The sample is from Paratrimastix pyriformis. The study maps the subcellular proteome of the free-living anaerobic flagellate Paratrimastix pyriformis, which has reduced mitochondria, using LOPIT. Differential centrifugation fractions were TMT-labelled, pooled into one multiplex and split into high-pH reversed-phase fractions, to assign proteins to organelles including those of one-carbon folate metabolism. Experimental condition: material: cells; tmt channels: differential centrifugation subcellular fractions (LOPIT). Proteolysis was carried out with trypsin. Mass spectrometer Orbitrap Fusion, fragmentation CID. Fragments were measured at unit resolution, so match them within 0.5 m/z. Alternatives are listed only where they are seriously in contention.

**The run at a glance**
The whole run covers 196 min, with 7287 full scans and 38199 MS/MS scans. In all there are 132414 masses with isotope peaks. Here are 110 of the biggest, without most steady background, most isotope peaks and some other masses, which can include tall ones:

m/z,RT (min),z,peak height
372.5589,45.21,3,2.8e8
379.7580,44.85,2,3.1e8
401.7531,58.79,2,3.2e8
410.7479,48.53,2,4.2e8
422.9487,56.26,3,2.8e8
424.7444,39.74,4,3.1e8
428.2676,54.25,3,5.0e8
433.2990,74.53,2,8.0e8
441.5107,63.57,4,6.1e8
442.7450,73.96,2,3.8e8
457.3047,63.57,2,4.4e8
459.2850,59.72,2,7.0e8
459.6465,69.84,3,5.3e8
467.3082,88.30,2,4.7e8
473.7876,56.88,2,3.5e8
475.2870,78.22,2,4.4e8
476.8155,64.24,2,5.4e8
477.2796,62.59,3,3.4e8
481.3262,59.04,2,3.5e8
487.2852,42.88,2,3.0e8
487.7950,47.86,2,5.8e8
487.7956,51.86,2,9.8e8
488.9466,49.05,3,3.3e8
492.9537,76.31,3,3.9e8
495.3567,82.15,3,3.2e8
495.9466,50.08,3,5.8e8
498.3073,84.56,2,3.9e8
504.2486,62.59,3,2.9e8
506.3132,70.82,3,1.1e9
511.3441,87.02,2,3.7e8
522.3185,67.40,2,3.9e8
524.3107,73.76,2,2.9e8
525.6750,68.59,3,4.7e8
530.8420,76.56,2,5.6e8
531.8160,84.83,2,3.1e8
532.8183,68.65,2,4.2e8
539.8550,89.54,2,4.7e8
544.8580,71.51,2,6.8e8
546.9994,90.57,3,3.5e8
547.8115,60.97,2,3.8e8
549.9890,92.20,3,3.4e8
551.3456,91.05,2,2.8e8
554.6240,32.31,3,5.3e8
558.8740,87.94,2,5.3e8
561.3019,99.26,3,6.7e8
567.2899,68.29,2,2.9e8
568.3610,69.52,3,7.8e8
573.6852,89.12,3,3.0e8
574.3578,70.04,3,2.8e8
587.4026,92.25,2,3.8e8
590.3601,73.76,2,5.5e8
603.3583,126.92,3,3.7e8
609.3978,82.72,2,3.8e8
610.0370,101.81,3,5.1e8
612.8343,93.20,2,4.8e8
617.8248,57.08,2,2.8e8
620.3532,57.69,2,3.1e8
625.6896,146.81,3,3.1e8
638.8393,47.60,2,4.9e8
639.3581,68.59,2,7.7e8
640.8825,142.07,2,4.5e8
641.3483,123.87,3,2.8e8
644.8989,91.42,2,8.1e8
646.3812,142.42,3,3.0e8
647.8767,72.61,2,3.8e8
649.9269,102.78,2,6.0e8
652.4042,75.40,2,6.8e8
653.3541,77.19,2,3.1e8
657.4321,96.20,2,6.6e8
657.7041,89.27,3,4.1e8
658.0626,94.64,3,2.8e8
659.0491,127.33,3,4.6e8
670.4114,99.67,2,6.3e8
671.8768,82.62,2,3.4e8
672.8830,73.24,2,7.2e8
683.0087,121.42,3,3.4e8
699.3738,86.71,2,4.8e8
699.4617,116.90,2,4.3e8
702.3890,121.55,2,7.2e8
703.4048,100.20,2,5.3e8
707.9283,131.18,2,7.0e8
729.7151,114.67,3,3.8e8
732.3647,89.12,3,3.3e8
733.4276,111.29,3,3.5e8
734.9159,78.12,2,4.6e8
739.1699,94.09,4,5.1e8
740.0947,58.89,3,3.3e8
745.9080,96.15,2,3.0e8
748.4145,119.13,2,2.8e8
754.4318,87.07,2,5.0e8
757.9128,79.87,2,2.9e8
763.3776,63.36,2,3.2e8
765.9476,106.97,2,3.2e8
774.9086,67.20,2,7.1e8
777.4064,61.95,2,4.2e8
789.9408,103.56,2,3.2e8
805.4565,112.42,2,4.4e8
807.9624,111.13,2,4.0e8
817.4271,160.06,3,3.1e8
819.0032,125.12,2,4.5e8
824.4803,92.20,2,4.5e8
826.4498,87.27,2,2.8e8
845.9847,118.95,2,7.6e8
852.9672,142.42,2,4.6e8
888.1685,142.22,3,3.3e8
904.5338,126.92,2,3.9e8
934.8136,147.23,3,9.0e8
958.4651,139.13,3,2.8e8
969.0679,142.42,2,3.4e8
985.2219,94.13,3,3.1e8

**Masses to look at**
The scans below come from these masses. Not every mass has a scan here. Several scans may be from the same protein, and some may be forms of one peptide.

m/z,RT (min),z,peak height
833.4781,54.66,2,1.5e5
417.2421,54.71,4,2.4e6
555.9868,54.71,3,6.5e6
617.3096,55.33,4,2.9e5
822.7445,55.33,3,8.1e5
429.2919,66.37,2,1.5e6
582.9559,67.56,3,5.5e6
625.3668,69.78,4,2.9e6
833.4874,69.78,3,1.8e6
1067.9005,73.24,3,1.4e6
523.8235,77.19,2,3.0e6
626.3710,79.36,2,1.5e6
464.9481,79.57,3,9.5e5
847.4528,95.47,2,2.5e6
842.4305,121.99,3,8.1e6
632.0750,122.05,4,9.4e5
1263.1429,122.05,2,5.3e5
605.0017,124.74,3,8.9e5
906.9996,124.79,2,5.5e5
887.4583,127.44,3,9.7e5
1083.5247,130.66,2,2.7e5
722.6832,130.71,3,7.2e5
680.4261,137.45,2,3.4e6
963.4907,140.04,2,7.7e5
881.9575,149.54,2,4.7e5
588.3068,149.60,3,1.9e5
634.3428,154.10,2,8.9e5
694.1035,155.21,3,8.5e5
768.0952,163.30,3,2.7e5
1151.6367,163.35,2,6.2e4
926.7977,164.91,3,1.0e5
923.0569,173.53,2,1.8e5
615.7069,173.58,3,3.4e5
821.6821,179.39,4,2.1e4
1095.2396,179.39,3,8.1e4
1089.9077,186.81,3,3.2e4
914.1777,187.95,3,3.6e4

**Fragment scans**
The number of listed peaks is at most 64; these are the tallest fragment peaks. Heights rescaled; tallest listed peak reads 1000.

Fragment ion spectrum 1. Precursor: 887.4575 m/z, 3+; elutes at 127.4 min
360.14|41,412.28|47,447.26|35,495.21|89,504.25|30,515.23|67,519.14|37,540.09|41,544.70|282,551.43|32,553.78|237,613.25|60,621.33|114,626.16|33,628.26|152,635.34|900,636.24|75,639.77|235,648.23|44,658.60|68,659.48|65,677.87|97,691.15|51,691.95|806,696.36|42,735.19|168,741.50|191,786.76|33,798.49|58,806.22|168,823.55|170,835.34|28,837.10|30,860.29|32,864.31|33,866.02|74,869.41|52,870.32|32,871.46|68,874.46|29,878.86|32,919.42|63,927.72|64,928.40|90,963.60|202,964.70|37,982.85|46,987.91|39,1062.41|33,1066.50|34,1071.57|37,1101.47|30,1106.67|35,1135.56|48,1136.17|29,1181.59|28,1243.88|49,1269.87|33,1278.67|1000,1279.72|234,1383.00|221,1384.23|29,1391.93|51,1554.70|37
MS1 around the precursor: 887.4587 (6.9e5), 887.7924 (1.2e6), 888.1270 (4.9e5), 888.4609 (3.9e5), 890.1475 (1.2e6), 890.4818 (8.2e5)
Matched peaks:
648.23 y5
735.19 y6 +S
806.22 y7 +A
1066.50 y9 +FI
1181.59 y10 +D
1278.67 y11 +P
639.77 y11^2
1391.93 y12 +I
696.36 y12^2
1554.70 y13 +Y
613.25 b3 +(tmt)-HM(ox)V
823.55 b5 +PL
412.28 b5^2
1106.67 b8 +PSV
553.78 b8^2
1269.87 b9 +Y
635.34 b9^2
1383.00 b10 +I
691.95 b10^2
928.40 b14^2
963.60 b15^2 +A
1071.57 b17^2 +SE
1135.56 b18^2 +Q
1243.88 b20^2 +SE
1279.72 y11 isotope
Putative peptide: (tmt)-HM(ox)VPLPSVYIPDFIASEQSER
Est. probability: 99%
Protein: inositol-3-phosphate synthase (PAPYR_1227, A0ABQ8USF5)

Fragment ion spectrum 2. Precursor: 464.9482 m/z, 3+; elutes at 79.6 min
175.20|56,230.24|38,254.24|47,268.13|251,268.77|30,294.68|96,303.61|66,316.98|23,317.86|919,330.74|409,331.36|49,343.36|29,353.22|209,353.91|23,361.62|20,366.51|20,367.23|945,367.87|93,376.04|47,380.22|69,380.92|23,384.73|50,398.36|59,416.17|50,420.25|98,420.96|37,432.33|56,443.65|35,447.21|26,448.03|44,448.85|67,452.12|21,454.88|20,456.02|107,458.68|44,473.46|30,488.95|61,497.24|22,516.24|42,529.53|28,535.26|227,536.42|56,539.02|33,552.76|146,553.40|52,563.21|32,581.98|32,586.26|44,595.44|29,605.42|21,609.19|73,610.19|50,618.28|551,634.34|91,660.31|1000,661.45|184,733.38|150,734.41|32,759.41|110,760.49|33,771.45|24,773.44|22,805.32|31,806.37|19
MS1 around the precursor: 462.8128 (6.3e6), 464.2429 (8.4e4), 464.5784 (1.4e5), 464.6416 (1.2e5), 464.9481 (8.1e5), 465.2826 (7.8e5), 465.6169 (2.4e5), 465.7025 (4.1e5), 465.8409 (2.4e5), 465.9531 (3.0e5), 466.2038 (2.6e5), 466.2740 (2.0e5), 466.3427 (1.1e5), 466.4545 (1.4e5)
Matched peaks:
416.17 y3 +LQR
563.21 y4 +F
660.31 y5 +P
330.74 y5^2
759.41 y6 +V
535.26 b3 +(tmt)-PAH
268.13 b3^2
634.34 b4 +V
317.86 b4^2
733.38 b5 +V
367.23 b5^2
536.42 b3 isotope
661.45 y5 isotope
734.41 b5 isotope
760.49 y6 isotope
Putative peptide: (tmt)-PAHVVPFLQR
Est. probability: 99%
Protein: ATP-dependent RNA helicase DOB1 (PAPYR_3085, A0ABQ8UNS2)

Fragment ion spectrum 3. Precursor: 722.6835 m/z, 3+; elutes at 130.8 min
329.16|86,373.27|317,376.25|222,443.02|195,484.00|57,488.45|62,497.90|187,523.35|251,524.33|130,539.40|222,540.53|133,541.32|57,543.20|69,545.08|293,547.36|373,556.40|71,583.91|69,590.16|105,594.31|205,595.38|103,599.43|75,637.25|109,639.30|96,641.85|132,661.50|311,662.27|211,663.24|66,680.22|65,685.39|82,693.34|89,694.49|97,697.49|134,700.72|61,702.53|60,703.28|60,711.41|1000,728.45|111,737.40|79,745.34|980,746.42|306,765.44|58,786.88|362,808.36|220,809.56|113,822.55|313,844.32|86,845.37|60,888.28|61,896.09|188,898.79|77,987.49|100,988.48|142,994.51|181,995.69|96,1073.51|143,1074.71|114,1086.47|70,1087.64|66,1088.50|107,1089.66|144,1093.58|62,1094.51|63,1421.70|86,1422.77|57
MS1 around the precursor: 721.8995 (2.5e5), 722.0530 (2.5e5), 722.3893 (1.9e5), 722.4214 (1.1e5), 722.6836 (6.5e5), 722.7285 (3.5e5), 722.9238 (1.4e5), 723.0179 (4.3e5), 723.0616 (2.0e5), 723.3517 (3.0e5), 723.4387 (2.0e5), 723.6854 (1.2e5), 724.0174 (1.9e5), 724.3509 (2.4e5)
Matched peaks:
488.45 y4
745.34 y6 +PC(cam)
373.27 y6^2
844.32 y7 +V
1073.51 y9 +ND
808.36 b5
994.51 b6 +W
497.90 b6^2
1093.58 b7 +V
547.36 b7^2
1421.70 b10 +NDV
711.41 b10^2
702.53 b10-18^2
987.49 b15-18^2
661.50 b4 or b9^2
746.42 y6 isotope
845.37 y7 isotope
995.69 b6 isotope
1074.71 y9 isotope
1422.77 b10 isotope
Putative peptide: (tmt)-GDMQFWVNDVPC(cam)AELR
Est. probability: 90%
Protein: SPRY domain-containing protein (PAPYR_3479, A0ABQ8UUN5)

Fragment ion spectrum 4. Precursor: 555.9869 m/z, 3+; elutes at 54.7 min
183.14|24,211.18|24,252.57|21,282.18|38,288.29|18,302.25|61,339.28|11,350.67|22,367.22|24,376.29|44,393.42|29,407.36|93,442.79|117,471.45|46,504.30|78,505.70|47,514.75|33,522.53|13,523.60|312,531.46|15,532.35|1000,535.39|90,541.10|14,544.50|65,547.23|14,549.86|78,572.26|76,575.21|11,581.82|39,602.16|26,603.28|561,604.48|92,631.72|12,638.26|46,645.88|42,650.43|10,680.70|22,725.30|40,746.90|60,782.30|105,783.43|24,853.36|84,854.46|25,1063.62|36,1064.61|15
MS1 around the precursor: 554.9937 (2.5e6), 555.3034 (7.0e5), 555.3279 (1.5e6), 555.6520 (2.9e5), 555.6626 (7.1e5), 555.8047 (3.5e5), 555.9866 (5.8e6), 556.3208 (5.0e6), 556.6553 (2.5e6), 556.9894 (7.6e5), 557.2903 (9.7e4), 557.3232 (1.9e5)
Matched peaks:
376.29 y1 +K(tmt)
638.26 y3 +DF
725.30 y4 +S
782.30 y5 +G
853.36 y6 +A
1063.62 y8 +PI
532.35 y8^2
581.82 y9^2 +V
367.22 b1 +(tmt)-H
504.30 b2 +H
252.57 b2^2
603.28 b3 +V
302.25 b3^2
350.67 b4^2 +P
407.36 b5^2 +I
442.79 b6^2 +A
471.45 b7^2 +G
514.75 b8^2 +S
572.26 b9^2 +D
645.88 b10^2 +F
505.70 b8-18^2
783.43 y5 isotope
854.46 y6 isotope
1064.61 y8 isotope
Putative peptide: (tmt)-HHVPIAGSDFK(tmt)
Est. probability: 99%
Protein: inositol-3-phosphate synthase (PAPYR_1227, A0ABQ8USF5)

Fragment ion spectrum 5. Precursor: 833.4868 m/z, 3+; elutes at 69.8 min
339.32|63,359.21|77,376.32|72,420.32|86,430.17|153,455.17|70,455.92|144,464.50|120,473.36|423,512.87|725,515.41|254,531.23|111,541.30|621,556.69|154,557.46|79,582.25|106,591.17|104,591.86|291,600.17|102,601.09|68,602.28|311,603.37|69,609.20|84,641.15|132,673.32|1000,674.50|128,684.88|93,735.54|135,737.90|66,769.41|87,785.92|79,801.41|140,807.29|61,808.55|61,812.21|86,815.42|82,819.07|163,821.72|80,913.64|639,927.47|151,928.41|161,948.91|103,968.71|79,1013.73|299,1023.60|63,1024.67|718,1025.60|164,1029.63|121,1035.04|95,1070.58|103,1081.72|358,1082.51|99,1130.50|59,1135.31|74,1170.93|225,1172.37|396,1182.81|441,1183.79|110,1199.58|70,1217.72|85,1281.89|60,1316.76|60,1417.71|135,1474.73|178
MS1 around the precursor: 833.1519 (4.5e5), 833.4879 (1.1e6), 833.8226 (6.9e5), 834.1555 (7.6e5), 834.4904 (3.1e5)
Matched peaks:
376.32 y1 +K(tmt)
473.36 y2 +P
927.47 y4 +PK(tmt)
464.50 y4^2
1024.67 y5 +P
512.87 y5^2
1081.72 y6 +G
541.30 y6^2
1182.81 y7 +T
591.86 y7^2
1281.89 y8 +V
684.88 y9^2 +S
735.54 y10^2 +T
785.92 y11^2 +T
821.72 y12^2 +A
913.64 y14^2 +PS
948.91 y15^2 +A
1035.04 y17^2 +TA
1070.58 y18^2 +A
359.21 b1 +(tmt)-E
430.17 b2 +A
531.23 b3 +T
602.28 b4 +A
673.32 b5 +A
928.41 b8 +PSA
1029.63 b9 +T
515.41 b9^2
1130.50 b10 +T
1217.72 b11 +S
609.20 b11^2
1316.76 b12 +V
1417.71 b13 +T
1474.73 b14 +G
737.90 b14^2
1013.73 b17^2 +PPK(tmt)
1199.58 b11-18
603.37 b4 isotope
674.50 b5 isotope
1025.60 y5 isotope
1183.79 y7 isotope
Putative peptide: (tmt)-EATAAPSATTSVTGPPK(tmt)PK(tmt)
Est. probability: 99%
Protein: Krr family protein (PAPYR_2613, A0ABQ8UUD5)

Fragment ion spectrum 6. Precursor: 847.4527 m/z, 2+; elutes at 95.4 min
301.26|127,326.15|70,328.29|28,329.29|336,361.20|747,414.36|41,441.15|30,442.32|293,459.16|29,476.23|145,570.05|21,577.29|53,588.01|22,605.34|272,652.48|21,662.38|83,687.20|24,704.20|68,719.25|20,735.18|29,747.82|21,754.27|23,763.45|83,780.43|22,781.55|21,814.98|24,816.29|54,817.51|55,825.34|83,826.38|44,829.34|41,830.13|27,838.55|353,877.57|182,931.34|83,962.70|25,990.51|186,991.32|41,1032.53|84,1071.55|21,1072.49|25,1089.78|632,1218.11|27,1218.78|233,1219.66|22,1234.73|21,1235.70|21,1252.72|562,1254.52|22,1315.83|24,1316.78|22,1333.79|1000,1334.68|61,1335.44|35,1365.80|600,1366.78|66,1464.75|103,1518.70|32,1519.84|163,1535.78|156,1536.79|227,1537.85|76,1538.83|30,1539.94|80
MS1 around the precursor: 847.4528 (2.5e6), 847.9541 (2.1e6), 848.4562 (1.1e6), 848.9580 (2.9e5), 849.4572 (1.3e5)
Matched peaks:
361.20 y3 +GER
476.23 y4 +D
817.51 y7 +LVE
931.34 y8 +N
1032.53 y9 +T
1252.72 y11 +YG
1365.80 y12 +I
329.29 b1 +(tmt)-V
442.32 b2 +I
662.38 b4 +YG
763.45 b5 +T
877.57 b6 +N
990.51 b7 +L
1218.78 b9 +VE
1333.79 b10 +D
1519.84 b12 +GE
459.16 y4-17
1234.73 y11-18
1235.70 y11-17
1315.83 b10-18
301.26 a1
414.36 a2
962.70 a7
605.34 y5 or b3
1089.78 b8 or y10
838.55 precursor-18^2
991.32 b7 isotope
1219.66 b9 isotope
1334.68 b10 isotope
1366.78 y12 isotope
Putative peptide: (tmt)-VIYGTNLVEDGER
Est. probability: 99%
Protein: OV-16 antigen (PAPYR_2988, A0ABQ8UNK3)

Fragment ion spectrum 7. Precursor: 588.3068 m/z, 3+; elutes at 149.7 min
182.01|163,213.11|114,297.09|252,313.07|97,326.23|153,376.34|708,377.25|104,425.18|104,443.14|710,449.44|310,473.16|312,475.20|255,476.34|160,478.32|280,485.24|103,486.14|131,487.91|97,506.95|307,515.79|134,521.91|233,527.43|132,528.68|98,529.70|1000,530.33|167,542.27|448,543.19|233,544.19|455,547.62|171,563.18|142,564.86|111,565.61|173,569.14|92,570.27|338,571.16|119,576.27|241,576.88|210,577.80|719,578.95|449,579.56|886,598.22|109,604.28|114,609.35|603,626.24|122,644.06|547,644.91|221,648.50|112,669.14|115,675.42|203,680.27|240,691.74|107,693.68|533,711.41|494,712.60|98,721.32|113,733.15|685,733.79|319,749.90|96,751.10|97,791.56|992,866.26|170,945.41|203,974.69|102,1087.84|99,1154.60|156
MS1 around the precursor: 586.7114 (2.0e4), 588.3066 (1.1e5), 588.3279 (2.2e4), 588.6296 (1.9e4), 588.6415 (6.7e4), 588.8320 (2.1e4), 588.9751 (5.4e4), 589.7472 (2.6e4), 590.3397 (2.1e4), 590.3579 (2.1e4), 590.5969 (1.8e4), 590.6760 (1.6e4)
Matched peaks:
182.01 y1 +Y
313.07 y2 +M
609.35 y5 +PAQ
680.27 y6 +A
866.26 y8 +DA
598.22 b4
711.41 b5 +L
506.95 b7^2 +WD
542.27 b8^2 +A
1154.60 b9 +A
577.80 b9^2
626.24 b10^2 +P
791.56 b13^2 +AQM
712.60 b5 isotope
Putative peptide: (tmt)-APTVLWDAAPAQMY
Est. probability: 90%
Protein: OV-16 antigen (PAPYR_2988, A0ABQ8UNK3)

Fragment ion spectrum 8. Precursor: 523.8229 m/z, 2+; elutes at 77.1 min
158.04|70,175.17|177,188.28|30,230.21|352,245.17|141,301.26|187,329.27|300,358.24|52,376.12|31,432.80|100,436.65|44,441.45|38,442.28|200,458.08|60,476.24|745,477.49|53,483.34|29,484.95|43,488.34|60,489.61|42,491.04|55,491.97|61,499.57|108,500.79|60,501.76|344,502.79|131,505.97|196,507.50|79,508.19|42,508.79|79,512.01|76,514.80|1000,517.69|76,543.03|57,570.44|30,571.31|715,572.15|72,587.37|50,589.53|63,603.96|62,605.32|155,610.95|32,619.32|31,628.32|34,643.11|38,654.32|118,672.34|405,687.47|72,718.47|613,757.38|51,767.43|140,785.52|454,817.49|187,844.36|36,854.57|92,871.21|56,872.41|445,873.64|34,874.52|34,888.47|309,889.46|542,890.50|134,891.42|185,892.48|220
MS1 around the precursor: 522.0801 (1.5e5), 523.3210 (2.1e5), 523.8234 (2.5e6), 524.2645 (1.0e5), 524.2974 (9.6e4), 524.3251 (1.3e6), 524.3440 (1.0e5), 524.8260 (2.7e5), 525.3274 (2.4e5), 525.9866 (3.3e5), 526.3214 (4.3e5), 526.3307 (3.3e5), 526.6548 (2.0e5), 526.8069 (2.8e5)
Matched peaks:
175.17 y1 +R
476.24 y4 +TLS
605.32 y5 +E
718.47 y6 +L
329.27 b1 +(tmt)-V
442.28 b2 +L
571.31 b3 +E
672.34 b4 +T
785.52 b5 +L
872.41 b6 +S
158.04 y1-17
245.17 y2-17
358.24 y3-17
587.37 y5-18
654.32 b4-18
767.43 b5-18
854.57 b6-18
301.26 a1
514.80 precursor-18^2
572.15 b3 isotope
Putative peptide: (tmt)-VLETLSR
Est. probability: 99%
Protein: TFIIS N-terminal domain-containing protein (PAPYR_9620, A0ABQ8U820)

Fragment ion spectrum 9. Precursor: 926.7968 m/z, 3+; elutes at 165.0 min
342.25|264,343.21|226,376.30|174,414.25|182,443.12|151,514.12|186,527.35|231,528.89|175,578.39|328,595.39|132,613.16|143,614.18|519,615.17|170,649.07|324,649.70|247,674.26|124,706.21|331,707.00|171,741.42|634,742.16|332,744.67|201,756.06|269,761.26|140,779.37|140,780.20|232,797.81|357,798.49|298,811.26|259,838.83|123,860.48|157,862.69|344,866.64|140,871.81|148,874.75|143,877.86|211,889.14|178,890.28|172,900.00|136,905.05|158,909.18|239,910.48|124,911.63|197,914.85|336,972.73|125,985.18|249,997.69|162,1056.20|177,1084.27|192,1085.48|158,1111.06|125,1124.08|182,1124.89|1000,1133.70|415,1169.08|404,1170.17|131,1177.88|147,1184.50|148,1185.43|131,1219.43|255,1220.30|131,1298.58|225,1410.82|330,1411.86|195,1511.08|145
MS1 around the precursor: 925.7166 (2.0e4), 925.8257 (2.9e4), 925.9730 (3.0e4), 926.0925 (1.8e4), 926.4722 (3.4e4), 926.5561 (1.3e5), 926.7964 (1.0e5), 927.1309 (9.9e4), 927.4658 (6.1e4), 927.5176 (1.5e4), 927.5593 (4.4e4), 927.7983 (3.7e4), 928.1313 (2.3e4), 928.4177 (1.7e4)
Matched peaks:
342.25 y2 +C(cam)Y
443.12 y3 +T
514.12 y4 +A
613.16 y5 +V
811.26 y7 +PT
1184.50 y10 +EDE
414.25 b2 +(tmt)-AL
578.39 b9^2
1410.82 b12 +AAI
706.21 b12^2
741.42 b13^2 +A
797.81 b14^2 +I
862.69 b15^2 +E
1169.08 b21^2
1219.43 b22^2 +T
1124.08 b20-18^2
1185.43 y10 isotope
1411.86 b12 isotope
Putative peptide: (tmt)-ALDDLQAQAAAIAIEDEPTVATC(cam)Y
Est. probability: 90%
Protein: ATP-dependent RNA helicase DOB1 (PAPYR_3085, A0ABQ8UNS2)

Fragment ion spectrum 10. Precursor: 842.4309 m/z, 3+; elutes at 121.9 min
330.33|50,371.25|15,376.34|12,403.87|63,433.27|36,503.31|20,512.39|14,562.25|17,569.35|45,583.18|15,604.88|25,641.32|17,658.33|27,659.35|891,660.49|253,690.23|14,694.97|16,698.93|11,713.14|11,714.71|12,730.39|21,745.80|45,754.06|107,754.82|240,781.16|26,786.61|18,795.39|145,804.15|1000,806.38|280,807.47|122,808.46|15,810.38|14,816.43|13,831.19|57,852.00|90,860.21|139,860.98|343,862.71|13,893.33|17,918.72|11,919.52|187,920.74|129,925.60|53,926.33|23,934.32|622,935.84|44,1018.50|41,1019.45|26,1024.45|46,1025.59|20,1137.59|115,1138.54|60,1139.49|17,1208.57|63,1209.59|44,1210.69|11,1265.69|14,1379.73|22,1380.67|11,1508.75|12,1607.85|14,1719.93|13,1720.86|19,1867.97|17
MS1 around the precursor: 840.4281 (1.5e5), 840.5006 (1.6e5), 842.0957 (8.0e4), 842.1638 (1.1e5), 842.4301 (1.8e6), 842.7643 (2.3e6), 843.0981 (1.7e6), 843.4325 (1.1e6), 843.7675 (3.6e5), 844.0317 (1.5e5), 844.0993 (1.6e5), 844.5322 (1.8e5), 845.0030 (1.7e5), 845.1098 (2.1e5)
Matched peaks:
433.27 y2 +GK(tmt)
659.35 y4 +PE
330.33 y4^2
806.38 y5 +F
403.87 y5^2
919.52 y6 +L
1018.50 y7 +V
503.31 b3 +(tmt)-SSV
893.33 b6 +C(cam)DD
1024.45 b7 +M
1137.59 b8 +I
569.35 b8^2
1208.57 b9 +A
604.88 b9^2
1379.73 b11 +GN
754.82 b12^2 +Q
804.15 b13^2 +V
860.21 b14^2 +L
934.32 b15^2 +F
660.49 y4 isotope
807.47 y5 isotope
1019.45 y7 isotope
1025.59 b7 isotope
1138.54 b8 isotope
1209.59 b9 isotope
1380.67 b11 isotope
Putative peptide: (tmt)-SSVC(cam)DDMIAGNQVLFPEGK(tmt)
Est. probability: 99%
Protein: inositol-3-phosphate synthase (PAPYR_1227, A0ABQ8USF5)

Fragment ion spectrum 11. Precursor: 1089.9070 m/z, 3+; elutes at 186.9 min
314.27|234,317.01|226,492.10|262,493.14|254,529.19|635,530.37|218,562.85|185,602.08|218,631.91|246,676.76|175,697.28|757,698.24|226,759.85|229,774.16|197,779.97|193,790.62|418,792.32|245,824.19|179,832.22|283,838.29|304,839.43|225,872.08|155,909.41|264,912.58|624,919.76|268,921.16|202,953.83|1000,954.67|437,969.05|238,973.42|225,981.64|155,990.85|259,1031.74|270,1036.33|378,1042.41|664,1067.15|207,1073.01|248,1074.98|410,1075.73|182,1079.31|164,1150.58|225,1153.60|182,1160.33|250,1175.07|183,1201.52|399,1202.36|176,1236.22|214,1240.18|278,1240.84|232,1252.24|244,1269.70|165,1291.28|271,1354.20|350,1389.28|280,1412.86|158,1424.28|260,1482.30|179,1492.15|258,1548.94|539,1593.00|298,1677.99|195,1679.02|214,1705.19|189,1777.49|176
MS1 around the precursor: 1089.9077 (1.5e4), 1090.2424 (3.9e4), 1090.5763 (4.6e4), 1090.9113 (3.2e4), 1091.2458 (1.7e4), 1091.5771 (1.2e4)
Matched peaks:
492.10 y4
790.62 y7 +NLA
631.91 y11^2
1677.99 y15
529.19 b3 +(tmt)-SLV
953.83 b7
697.28 b11^2
1705.19 b15
530.37 b3 isotope
954.67 b7 isotope
1679.02 y15 isotope
Putative peptide: (tmt)-SLVPLVDPTQIVVGGWDINNMNLADAMR
Est. probability: 90%
Protein: inositol-3-phosphate synthase (PAPYR_1227, A0ABQ8USF5)

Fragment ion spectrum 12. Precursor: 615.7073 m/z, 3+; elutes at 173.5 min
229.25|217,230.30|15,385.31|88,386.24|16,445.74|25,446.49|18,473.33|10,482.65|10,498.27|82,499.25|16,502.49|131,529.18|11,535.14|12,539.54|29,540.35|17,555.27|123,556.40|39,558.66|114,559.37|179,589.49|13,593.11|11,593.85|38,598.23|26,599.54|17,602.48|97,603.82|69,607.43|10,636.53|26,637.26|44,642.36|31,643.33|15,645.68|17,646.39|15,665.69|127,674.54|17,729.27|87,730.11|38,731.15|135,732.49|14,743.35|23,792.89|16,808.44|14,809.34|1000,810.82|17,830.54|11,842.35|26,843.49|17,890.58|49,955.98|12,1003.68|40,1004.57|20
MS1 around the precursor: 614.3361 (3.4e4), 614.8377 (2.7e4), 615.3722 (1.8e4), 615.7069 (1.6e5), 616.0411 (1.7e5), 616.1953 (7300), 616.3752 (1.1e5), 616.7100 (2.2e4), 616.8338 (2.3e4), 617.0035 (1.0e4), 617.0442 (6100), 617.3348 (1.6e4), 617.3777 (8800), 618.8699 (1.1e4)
Matched peaks:
229.25 y2 +PL
385.31 y3 +R
498.27 y4 +I
555.27 y5 +G
642.36 y6 +S
729.27 y7 +S
842.35 y8 +I
743.35 b5
890.58 b6 +F
445.74 b6^2
1003.68 b7 +L
502.49 b7^2
558.66 b8^2 +I
602.48 b9^2 +S
731.15 b12^2 +SGI
809.34 b13^2 +R
665.69 b11-18^2
386.24 y3 isotope
499.25 y4 isotope
556.40 y5 isotope
643.33 y6 isotope
730.11 y7 isotope
843.49 y8 isotope
1004.57 b7 isotope
Putative peptide: (tmt)-SVLVDFLISSGIRPL
Est. probability: 99%
Protein: inositol-3-phosphate synthase (PAPYR_1227, A0ABQ8USF5)

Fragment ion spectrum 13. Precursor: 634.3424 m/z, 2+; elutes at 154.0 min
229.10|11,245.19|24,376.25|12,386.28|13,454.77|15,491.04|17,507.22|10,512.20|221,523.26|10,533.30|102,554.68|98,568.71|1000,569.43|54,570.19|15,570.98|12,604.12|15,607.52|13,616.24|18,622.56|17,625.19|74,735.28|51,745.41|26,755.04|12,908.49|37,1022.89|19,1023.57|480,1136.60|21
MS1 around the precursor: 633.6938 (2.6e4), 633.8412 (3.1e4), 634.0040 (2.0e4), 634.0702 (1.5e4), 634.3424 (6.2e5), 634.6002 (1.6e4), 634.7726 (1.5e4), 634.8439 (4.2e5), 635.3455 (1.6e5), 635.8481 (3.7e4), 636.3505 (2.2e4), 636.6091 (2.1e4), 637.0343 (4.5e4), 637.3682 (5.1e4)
Matched peaks:
245.19 y2 +IL
735.28 y6
386.28 b2 +(tmt)-GV
533.30 b3 +F
745.41 b5 +PD
908.49 b6 +Y
1023.57 b7 +D
1136.60 b8 +I
625.19 precursor-18^2
Putative peptide: (tmt)-GVFPDYDIL
Est. probability: 99%
Protein: COP9 signalosome complex subunit 6 (PAPYR_9904, A0ABQ8U741)

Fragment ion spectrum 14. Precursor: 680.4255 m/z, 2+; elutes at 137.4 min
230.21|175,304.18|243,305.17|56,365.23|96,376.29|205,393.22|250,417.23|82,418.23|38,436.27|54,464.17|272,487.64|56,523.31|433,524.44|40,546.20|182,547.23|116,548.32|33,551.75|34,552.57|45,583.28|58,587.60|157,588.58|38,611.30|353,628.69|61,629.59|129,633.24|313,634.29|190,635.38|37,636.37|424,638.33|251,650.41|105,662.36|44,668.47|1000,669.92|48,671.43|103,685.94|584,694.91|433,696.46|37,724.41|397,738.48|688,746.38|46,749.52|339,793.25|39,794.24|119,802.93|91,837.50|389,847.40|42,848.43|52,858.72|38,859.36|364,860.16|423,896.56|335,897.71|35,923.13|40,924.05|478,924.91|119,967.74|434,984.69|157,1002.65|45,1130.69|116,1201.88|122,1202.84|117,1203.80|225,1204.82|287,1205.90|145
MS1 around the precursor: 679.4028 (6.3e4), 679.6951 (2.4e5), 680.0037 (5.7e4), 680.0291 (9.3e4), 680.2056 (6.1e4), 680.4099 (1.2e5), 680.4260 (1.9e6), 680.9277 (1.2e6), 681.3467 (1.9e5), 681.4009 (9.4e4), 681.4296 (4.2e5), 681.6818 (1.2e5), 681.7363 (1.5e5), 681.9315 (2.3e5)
Matched peaks:
376.29 y1 +K(tmt)
523.31 y2 +F
636.37 y3 +L
749.52 y4 +L
896.56 y5 +F
967.74 y6 +A
393.22 b1 +(tmt)-Y
464.17 b2 +A
611.30 b3 +F
724.41 b4 +L
837.50 b5 +L
984.69 b6 +F
365.23 a1
436.27 a2
583.28 a3
696.46 a4
671.43 precursor-18^2
524.44 y2 isotope
897.71 y5 isotope
Putative peptide: (tmt)-YAFLLFK(tmt)
Est. probability: 99%
Protein: OV-16 antigen (PAPYR_2988, A0ABQ8UNK3)

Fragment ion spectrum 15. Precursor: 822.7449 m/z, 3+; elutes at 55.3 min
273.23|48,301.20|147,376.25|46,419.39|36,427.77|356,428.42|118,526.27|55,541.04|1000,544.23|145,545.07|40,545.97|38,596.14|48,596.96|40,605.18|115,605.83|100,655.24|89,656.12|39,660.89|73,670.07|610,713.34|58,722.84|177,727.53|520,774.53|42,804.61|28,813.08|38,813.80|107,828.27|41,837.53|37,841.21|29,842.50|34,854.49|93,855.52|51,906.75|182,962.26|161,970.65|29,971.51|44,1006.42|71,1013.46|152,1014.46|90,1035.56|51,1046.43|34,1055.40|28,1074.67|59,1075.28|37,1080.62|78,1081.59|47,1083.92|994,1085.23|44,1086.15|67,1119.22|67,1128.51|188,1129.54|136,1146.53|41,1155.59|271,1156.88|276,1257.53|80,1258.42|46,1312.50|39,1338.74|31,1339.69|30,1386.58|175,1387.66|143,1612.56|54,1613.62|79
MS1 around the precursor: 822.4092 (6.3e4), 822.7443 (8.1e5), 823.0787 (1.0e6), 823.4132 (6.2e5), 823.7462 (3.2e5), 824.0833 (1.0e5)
Matched peaks:
376.25 y1 +K(tmt)
544.23 y3 +PA
854.49 y6 +PGR
427.77 y6^2
1080.62 y8 +PE
541.04 y8^2
605.83 y9^2 +E
1338.74 y10 +E
670.07 y10^2
727.53 y11^2 +D
813.80 y13^2 +GD
906.75 y15^2 +GE
1006.42 y17^2 +AE
1083.92 y19^2 +PG
722.84 y19^3
301.20 b1 +(tmt)-A
526.27 b4 +PGA
655.24 b5 +E
1013.46 b9
1128.51 b10 +D
1257.53 b11 +E
1386.58 b12 +E
1612.56 b14 +PE
1046.43 b19^2
837.53 y6-17
660.89 y10-18^2
1074.67 y19-18^2
273.23 a1
962.26 b17^2 or y16-18^2
545.07 y3 isotope
656.12 b5 isotope
1014.46 b9 isotope
1081.59 y8 isotope
1129.54 b10 isotope
1258.42 b11 isotope
1339.69 y10 isotope
1387.66 b12 isotope
Putative peptide: (tmt)-APGAEGEGDDEEPEPGRPAK(tmt)
Est. probability: 99%
Protein: Krr family protein (PAPYR_2613, A0ABQ8UUD5)

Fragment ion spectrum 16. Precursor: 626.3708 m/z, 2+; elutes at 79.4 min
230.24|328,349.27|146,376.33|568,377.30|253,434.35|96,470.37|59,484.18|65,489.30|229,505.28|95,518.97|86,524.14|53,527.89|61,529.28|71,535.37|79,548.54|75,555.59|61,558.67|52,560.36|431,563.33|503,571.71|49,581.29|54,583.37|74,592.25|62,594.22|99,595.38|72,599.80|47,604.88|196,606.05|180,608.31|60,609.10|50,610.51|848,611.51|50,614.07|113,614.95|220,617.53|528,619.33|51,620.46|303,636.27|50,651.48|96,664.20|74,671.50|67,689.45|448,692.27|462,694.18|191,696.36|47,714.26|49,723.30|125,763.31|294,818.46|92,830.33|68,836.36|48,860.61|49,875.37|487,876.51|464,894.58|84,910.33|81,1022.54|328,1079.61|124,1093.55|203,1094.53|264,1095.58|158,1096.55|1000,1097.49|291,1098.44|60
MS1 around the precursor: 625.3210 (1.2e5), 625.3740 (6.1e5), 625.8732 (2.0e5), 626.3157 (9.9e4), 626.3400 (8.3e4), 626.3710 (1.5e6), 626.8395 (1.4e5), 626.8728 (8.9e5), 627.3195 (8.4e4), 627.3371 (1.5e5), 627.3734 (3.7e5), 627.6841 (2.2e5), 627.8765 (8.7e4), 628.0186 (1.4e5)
Matched peaks:
376.33 y1 +K(tmt)
489.30 y2 +I
560.36 y3 +A
689.45 y4 +E
818.46 y5 +E
875.37 y6 +G
434.35 b2 +(tmt)-FG
563.33 b3 +E
692.27 b4 +E
763.31 b5 +A
671.50 y4-18
349.27 a1
535.37 a3
617.53 precursor-18^2
Putative peptide: (tmt)-FGEEAIK(tmt)
Est. probability: 99%
Protein: Exocyst complex component Sec8 (PAPYR_999, A0ABQ8UZY6)

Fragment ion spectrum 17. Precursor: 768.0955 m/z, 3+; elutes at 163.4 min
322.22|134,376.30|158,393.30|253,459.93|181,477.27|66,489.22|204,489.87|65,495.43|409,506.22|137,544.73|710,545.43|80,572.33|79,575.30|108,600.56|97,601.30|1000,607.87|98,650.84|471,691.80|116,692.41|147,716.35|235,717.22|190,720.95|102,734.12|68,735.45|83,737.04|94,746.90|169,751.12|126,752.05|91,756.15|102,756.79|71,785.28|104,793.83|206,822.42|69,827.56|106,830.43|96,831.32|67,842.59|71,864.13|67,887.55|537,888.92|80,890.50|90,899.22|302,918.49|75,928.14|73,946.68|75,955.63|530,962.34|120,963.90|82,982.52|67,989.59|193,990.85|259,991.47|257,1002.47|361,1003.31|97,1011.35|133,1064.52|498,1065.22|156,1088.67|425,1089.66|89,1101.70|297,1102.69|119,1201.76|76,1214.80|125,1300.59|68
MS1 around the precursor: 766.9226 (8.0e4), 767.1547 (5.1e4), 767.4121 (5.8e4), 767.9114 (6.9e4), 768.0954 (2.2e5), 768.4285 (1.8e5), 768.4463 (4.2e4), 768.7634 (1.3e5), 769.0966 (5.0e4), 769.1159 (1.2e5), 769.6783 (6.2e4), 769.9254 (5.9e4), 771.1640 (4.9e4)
Matched peaks:
322.22 y2 +FR
393.30 y3 +A
506.22 y4 +L
716.35 y6 +PL
830.43 y7 +N
887.55 y8 +G
1002.47 y9 +D
1101.70 y10 +V
1214.80 y11 +I
607.87 y11^2
692.41 b4
918.49 b6 +PE
459.93 b6^2
989.59 b7 +A
495.43 b7^2
1088.67 b8 +V
1201.76 b9 +I
601.30 b9^2
650.84 b10^2 +V
737.04 b12^2 +DG
793.83 b13^2 +N
842.59 b14^2 +P
899.22 b15^2 +L
955.63 b16^2 +L
1064.52 b18^2 +AF
376.30 y3-17
946.68 b16-18^2
1003.31 y9 isotope
1089.66 b8 isotope
1102.69 y10 isotope
Putative peptide: (tmt)-SVFEPEAVIVDGNPLLAFR
Est. probability: 99%
Protein: COP9 signalosome complex subunit 6 (PAPYR_9904, A0ABQ8U741)

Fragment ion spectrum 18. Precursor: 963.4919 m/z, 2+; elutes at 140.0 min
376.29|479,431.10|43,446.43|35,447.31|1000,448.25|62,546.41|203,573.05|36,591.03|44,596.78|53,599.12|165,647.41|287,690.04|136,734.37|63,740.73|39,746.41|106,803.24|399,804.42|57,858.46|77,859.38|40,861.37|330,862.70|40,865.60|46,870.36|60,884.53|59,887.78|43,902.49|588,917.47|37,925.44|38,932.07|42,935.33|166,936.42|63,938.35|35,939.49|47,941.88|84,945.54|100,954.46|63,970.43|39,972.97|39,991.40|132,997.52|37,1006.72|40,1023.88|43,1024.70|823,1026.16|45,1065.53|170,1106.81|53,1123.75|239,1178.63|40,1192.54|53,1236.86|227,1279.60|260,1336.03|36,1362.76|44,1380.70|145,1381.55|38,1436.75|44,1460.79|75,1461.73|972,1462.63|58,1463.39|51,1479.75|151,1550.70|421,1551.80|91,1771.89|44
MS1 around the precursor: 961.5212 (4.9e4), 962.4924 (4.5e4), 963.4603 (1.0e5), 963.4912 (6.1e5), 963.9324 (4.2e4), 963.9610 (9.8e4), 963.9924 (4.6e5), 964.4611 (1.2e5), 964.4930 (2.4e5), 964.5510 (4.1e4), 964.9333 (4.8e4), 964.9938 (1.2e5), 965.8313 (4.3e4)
Matched peaks: no ion series assigned
Putative peptide: no confident match

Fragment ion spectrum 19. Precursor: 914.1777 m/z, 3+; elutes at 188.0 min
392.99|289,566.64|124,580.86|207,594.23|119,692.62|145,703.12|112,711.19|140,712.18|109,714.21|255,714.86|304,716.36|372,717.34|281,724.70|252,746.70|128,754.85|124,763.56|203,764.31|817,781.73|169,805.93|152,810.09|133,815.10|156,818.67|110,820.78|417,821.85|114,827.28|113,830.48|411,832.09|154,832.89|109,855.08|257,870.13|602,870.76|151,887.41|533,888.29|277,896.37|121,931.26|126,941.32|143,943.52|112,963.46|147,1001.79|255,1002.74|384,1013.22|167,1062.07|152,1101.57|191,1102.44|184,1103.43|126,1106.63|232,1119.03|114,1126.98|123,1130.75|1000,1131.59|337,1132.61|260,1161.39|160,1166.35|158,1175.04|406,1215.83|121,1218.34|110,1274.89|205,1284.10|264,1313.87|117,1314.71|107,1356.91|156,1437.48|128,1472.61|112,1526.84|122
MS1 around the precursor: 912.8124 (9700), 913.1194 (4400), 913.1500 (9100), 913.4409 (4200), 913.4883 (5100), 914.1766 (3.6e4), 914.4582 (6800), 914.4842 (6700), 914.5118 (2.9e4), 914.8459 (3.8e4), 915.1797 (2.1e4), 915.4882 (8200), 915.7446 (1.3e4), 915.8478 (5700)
Relative to scan 17, the neutral mass is about 438.25 Da heavier. Shared peaks include scan 17's y3, y6, y7, y8, y9 and y10. Moved by the same mass, divided by the ion's charge: that scan's b4 to 1130.75 (b8 here), b7^2 to 714.86 (b11^2 here), b8 to 1526.84 (b12 here), b9^2 to 820.78 (b13^2 here), b10^2 to 870.13 (b14^2 here).
Matched peaks:
392.99 y3 +AFR
716.36 y6 +PLL
830.48 y7 +N
887.41 y8 +G
1002.74 y9 +D
1101.57 y10 +V
1313.87 y12 +VI
805.93 y15^2 +PEA
1130.75 b8
714.86 b11^2 +PEA
1526.84 b12 +V
764.31 b12^2
820.78 b13^2 +I
870.13 b14^2 +V
1013.22 b17^2 +DGN
1062.07 b18^2 +P
1175.04 b20^2 +LL
1284.10 b22^2 +AF
754.85 b12-18^2
1274.89 b22-18^2
888.29 y8 isotope
1131.59 b8 isotope
1314.71 y12 isotope
Putative peptide: (tmt)-DLPISVFEPEAVIVDGNPLLAFR
Est. probability: 99%
Protein: COP9 signalosome complex subunit 6 (PAPYR_9904, A0ABQ8U741)

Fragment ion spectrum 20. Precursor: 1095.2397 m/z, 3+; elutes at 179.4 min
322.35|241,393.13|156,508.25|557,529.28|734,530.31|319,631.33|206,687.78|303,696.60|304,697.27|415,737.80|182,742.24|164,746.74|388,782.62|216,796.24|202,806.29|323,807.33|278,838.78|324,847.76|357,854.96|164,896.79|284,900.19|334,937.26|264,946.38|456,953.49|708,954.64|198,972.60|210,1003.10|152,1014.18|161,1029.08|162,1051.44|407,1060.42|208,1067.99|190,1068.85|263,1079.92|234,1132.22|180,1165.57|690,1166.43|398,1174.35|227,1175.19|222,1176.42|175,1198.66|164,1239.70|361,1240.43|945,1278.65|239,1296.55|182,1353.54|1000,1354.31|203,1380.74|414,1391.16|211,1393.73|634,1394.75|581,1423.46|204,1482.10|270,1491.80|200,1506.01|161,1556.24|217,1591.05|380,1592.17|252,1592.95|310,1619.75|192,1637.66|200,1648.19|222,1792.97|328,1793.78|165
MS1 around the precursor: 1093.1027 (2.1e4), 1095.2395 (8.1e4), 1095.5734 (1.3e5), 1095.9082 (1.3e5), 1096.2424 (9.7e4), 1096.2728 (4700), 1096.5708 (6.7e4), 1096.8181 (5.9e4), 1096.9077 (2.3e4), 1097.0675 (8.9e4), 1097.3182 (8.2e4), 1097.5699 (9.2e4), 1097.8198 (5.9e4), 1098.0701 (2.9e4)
Against scan 11, this peptide measures about 16.00 Da heavier. The peaks in common include scan 11's b3 and b7. Moved by the same mass: scan 11's y4 to 508.25, y7 to 806.29.
Matched peaks:
322.35 y2 +M(ox)R
393.13 y3 +A
508.25 y4 +D
806.29 y7 +NLA
1051.44 y9 +NM
1165.57 y10 +N
1278.65 y11 +I
1393.73 y12 +D
847.76 y15^2 +GGW
1792.97 y16 +V
896.79 y16^2
1003.10 y18^2 +IV
529.28 b3 +(tmt)-SLV
838.78 b6 +PLV
953.49 b7 +D
1491.80 b12
746.74 b12^2
1591.05 b13 +V
796.24 b13^2
1648.19 b14 +G
1060.42 b18^2
1174.35 b20^2 +NN
1239.70 b21^2 +M
1296.55 b22^2 +N
1353.54 b23^2 +L
1482.10 b26^2 +ADA
1619.75 y14-17
697.27 y12^2 or b11^2
937.26 b16-18^2 or y8
946.38 b16^2 or y17^2
530.31 b3 isotope
954.64 b7 isotope
1166.43 y10 isotope
1394.75 y12 isotope
1592.17 b13 isotope
1793.78 y16 isotope
Putative peptide: (tmt)-SLVPLVDPTQIVVGGWDINNMNLADAM(ox)R
Est. probability: 99%
Protein: inositol-3-phosphate synthase (PAPYR_1227, A0ABQ8USF5)

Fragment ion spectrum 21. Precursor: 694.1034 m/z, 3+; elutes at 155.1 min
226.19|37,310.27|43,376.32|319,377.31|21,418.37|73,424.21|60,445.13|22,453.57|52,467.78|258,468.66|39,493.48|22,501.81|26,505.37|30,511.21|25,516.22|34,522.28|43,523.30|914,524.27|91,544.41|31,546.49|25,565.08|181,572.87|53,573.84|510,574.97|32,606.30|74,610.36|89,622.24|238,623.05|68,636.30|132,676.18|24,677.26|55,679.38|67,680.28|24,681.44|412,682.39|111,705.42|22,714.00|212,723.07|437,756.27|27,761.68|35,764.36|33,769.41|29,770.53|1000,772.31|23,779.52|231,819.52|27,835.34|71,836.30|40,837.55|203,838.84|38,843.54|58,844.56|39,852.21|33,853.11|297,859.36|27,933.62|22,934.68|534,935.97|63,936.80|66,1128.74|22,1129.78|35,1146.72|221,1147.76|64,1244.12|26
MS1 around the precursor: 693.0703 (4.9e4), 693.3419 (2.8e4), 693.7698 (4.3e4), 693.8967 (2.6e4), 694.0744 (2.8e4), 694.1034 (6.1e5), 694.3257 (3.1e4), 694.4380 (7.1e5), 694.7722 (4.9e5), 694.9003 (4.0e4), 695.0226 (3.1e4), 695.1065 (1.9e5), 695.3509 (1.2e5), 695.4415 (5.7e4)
Matched peaks:
376.32 y1 +K(tmt)
523.30 y2 +F
636.30 y3 +L
837.55 y5 +NS
1146.72 y8 +PLV
573.84 y8^2
511.21 b3 +(tmt)-APL
610.36 b4 +V
681.44 b5 +A
934.68 b8 +PGV
467.78 b8^2
572.87 b10^2 +PL
622.24 b11^2 +V
679.38 b12^2 +N
723.07 b13^2 +S
779.52 b14^2 +L
853.11 b15^2 +F
505.37 y2-18
705.42 y4-18
819.52 y5-18
565.08 y8-18^2
714.00 b13-18^2
770.53 b14-18^2
377.31 y1 isotope
524.27 y2 isotope
682.39 b5 isotope
1147.76 y8 isotope
Putative peptide: (tmt)-APLVAPGVPLVNSLFK(tmt)
Est. probability: 99%
Protein: inositol-3-phosphate synthase (PAPYR_1227, A0ABQ8USF5)

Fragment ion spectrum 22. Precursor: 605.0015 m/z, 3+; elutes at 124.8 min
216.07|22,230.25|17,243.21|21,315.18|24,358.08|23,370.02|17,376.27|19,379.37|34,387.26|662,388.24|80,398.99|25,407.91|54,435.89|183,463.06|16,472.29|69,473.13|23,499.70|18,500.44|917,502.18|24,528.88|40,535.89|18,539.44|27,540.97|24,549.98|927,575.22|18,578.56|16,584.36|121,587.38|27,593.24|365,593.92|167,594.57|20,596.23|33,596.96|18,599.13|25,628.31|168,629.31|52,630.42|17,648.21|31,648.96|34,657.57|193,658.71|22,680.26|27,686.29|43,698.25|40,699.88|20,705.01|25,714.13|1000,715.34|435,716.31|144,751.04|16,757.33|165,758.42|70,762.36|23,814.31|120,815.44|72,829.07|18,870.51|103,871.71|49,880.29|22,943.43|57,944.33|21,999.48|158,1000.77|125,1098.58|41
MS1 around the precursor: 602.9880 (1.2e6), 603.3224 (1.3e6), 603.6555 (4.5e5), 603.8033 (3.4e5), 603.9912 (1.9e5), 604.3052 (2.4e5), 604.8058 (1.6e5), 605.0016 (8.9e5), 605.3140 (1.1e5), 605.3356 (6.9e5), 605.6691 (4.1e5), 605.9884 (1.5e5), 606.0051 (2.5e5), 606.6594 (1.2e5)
Matched peaks:
387.26 y3 +PDR
628.31 y5 +QL
715.34 y6 +S
814.31 y7 +V
407.91 y7^2
943.43 y8 +E
472.29 y8^2
528.88 y9^2 +L
757.33 b5
870.51 b6 +L
435.89 b6^2
999.48 b7 +E
500.44 b7^2
1098.58 b8 +V
549.98 b8^2
593.24 b9^2 +S
657.57 b10^2 +Q
714.13 b11^2 +L
762.36 b12^2 +P
584.36 b9-18^2
705.01 b11-18^2
388.24 y3 isotope
629.31 y5 isotope
716.31 y6 isotope
758.42 b5 isotope
815.44 y7 isotope
871.71 b6 isotope
944.33 y8 isotope
Putative peptide: (tmt)-IVEDALEVSQLPDR
Est. probability: 99%
Protein: Exocyst complex component Sec8 (PAPYR_999, A0ABQ8UZY6)

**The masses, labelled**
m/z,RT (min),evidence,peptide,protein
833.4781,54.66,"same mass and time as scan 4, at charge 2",(tmt)-HHVPIAGSDFK(tmt),inositol-3-phosphate synthase (A0ABQ8USF5)
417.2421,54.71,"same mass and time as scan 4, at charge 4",(tmt)-HHVPIAGSDFK(tmt),inositol-3-phosphate synthase (A0ABQ8USF5)
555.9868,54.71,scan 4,(tmt)-HHVPIAGSDFK(tmt),inositol-3-phosphate synthase (A0ABQ8USF5)
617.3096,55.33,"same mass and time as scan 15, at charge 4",(tmt)-APGAEGEGDDEEPEPGRPAK(tmt),Krr family protein (A0ABQ8UUD5)
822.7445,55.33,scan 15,(tmt)-APGAEGEGDDEEPEPGRPAK(tmt),Krr family protein (A0ABQ8UUD5)
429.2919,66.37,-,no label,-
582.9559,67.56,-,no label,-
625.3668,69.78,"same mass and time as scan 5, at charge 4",(tmt)-EATAAPSATTSVTGPPK(tmt)PK(tmt),Krr family protein (A0ABQ8UUD5)
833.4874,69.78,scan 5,(tmt)-EATAAPSATTSVTGPPK(tmt)PK(tmt),Krr family protein (A0ABQ8UUD5)
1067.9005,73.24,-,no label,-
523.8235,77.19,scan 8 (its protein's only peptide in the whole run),(tmt)-VLETLSR,TFIIS N-terminal domain-containing protein (A0ABQ8U820) (rests on one peptide)
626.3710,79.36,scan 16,(tmt)-FGEEAIK(tmt),Exocyst complex component Sec8 (A0ABQ8UZY6)
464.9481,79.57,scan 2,(tmt)-PAHVVPFLQR,ATP-dependent RNA helicase DOB1 (A0ABQ8UNS2)
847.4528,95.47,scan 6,(tmt)-VIYGTNLVEDGER,OV-16 antigen (A0ABQ8UNK3)
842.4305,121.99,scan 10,(tmt)-SSVC(cam)DDMIAGNQVLFPEGK(tmt),inositol-3-phosphate synthase (A0ABQ8USF5)
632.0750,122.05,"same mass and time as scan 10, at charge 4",(tmt)-SSVC(cam)DDMIAGNQVLFPEGK(tmt),inositol-3-phosphate synthase (A0ABQ8USF5)
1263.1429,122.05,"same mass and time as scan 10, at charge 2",(tmt)-SSVC(cam)DDMIAGNQVLFPEGK(tmt),inositol-3-phosphate synthase (A0ABQ8USF5)
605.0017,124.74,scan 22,(tmt)-IVEDALEVSQLPDR,Exocyst complex component Sec8 (A0ABQ8UZY6)
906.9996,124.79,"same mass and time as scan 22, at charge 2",(tmt)-IVEDALEVSQLPDR,Exocyst complex component Sec8 (A0ABQ8UZY6)
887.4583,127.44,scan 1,(tmt)-HM(ox)VPLPSVYIPDFIASEQSER,inositol-3-phosphate synthase (A0ABQ8USF5)
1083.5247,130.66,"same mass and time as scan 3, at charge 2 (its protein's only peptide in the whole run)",(tmt)-GDMQFWVNDVPC(cam)AELR,SPRY domain-containing protein (A0ABQ8UUN5) (rests on one peptide)
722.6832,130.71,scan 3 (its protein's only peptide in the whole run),(tmt)-GDMQFWVNDVPC(cam)AELR,SPRY domain-containing protein (A0ABQ8UUN5) (rests on one peptide)
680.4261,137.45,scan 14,(tmt)-YAFLLFK(tmt),OV-16 antigen (A0ABQ8UNK3)
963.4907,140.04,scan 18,no label,-
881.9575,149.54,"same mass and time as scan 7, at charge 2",(tmt)-APTVLWDAAPAQMY,OV-16 antigen (A0ABQ8UNK3)
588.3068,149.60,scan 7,(tmt)-APTVLWDAAPAQMY,OV-16 antigen (A0ABQ8UNK3)
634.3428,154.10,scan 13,(tmt)-GVFPDYDIL,COP9 signalosome complex subunit 6 (A0ABQ8U741)
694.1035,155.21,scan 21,(tmt)-APLVAPGVPLVNSLFK(tmt),inositol-3-phosphate synthase (A0ABQ8USF5)
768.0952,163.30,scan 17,(tmt)-SVFEPEAVIVDGNPLLAFR,COP9 signalosome complex subunit 6 (A0ABQ8U741)
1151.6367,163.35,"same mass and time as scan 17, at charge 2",(tmt)-SVFEPEAVIVDGNPLLAFR,COP9 signalosome complex subunit 6 (A0ABQ8U741)
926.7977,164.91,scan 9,(tmt)-ALDDLQAQAAAIAIEDEPTVATC(cam)Y,ATP-dependent RNA helicase DOB1 (A0ABQ8UNS2)
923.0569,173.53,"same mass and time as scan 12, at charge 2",(tmt)-SVLVDFLISSGIRPL,inositol-3-phosphate synthase (A0ABQ8USF5)
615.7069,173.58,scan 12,(tmt)-SVLVDFLISSGIRPL,inositol-3-phosphate synthase (A0ABQ8USF5)
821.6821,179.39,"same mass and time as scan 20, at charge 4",(tmt)-SLVPLVDPTQIVVGGWDINNMNLADAM(ox)R,inositol-3-phosphate synthase (A0ABQ8USF5)
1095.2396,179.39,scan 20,(tmt)-SLVPLVDPTQIVVGGWDINNMNLADAM(ox)R,inositol-3-phosphate synthase (A0ABQ8USF5)
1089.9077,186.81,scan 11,(tmt)-SLVPLVDPTQIVVGGWDINNMNLADAMR,inositol-3-phosphate synthase (A0ABQ8USF5)
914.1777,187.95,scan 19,(tmt)-DLPISVFEPEAVIVDGNPLLAFR,COP9 signalosome complex subunit 6 (A0ABQ8U741)

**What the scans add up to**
- Scans 1, 4, 10, 11, 12, 20 and 21: 6 peptides of inositol-3-phosphate synthase (PAPYR_1227, A0ABQ8USF5). These scans cover residues 121-148, 167-187, 294-304, 312-326, 356-374 and 472-487 of its 530 residues.
- Scans 2 and 9: 2 peptides of ATP-dependent RNA helicase DOB1 (PAPYR_3085, A0ABQ8UNS2). These scans cover residues 601-624 and 644-653 of its 1206 residues.
- Scans 5 and 15: 2 peptides of Krr family protein (PAPYR_2613, A0ABQ8UUD5). These scans cover residues 232-251 and 663-681 of its 710 residues.
- Scans 6, 7 and 14: 3 peptides of OV-16 antigen (PAPYR_2988, A0ABQ8UNK3). These scans cover residues 48-60, 191-204 and 260-266 of its 3983 residues.
- Scans 13, 17 and 19: 3 peptides of COP9 signalosome complex subunit 6 (PAPYR_9904, A0ABQ8U741). These scans cover residues 77-85 and 130-152 of its 291 residues.
- Scans 16 and 22: 2 peptides of Exocyst complex component Sec8 (PAPYR_999, A0ABQ8UZY6). These scans cover residues 218-231 and 807-813 of its 1409 residues.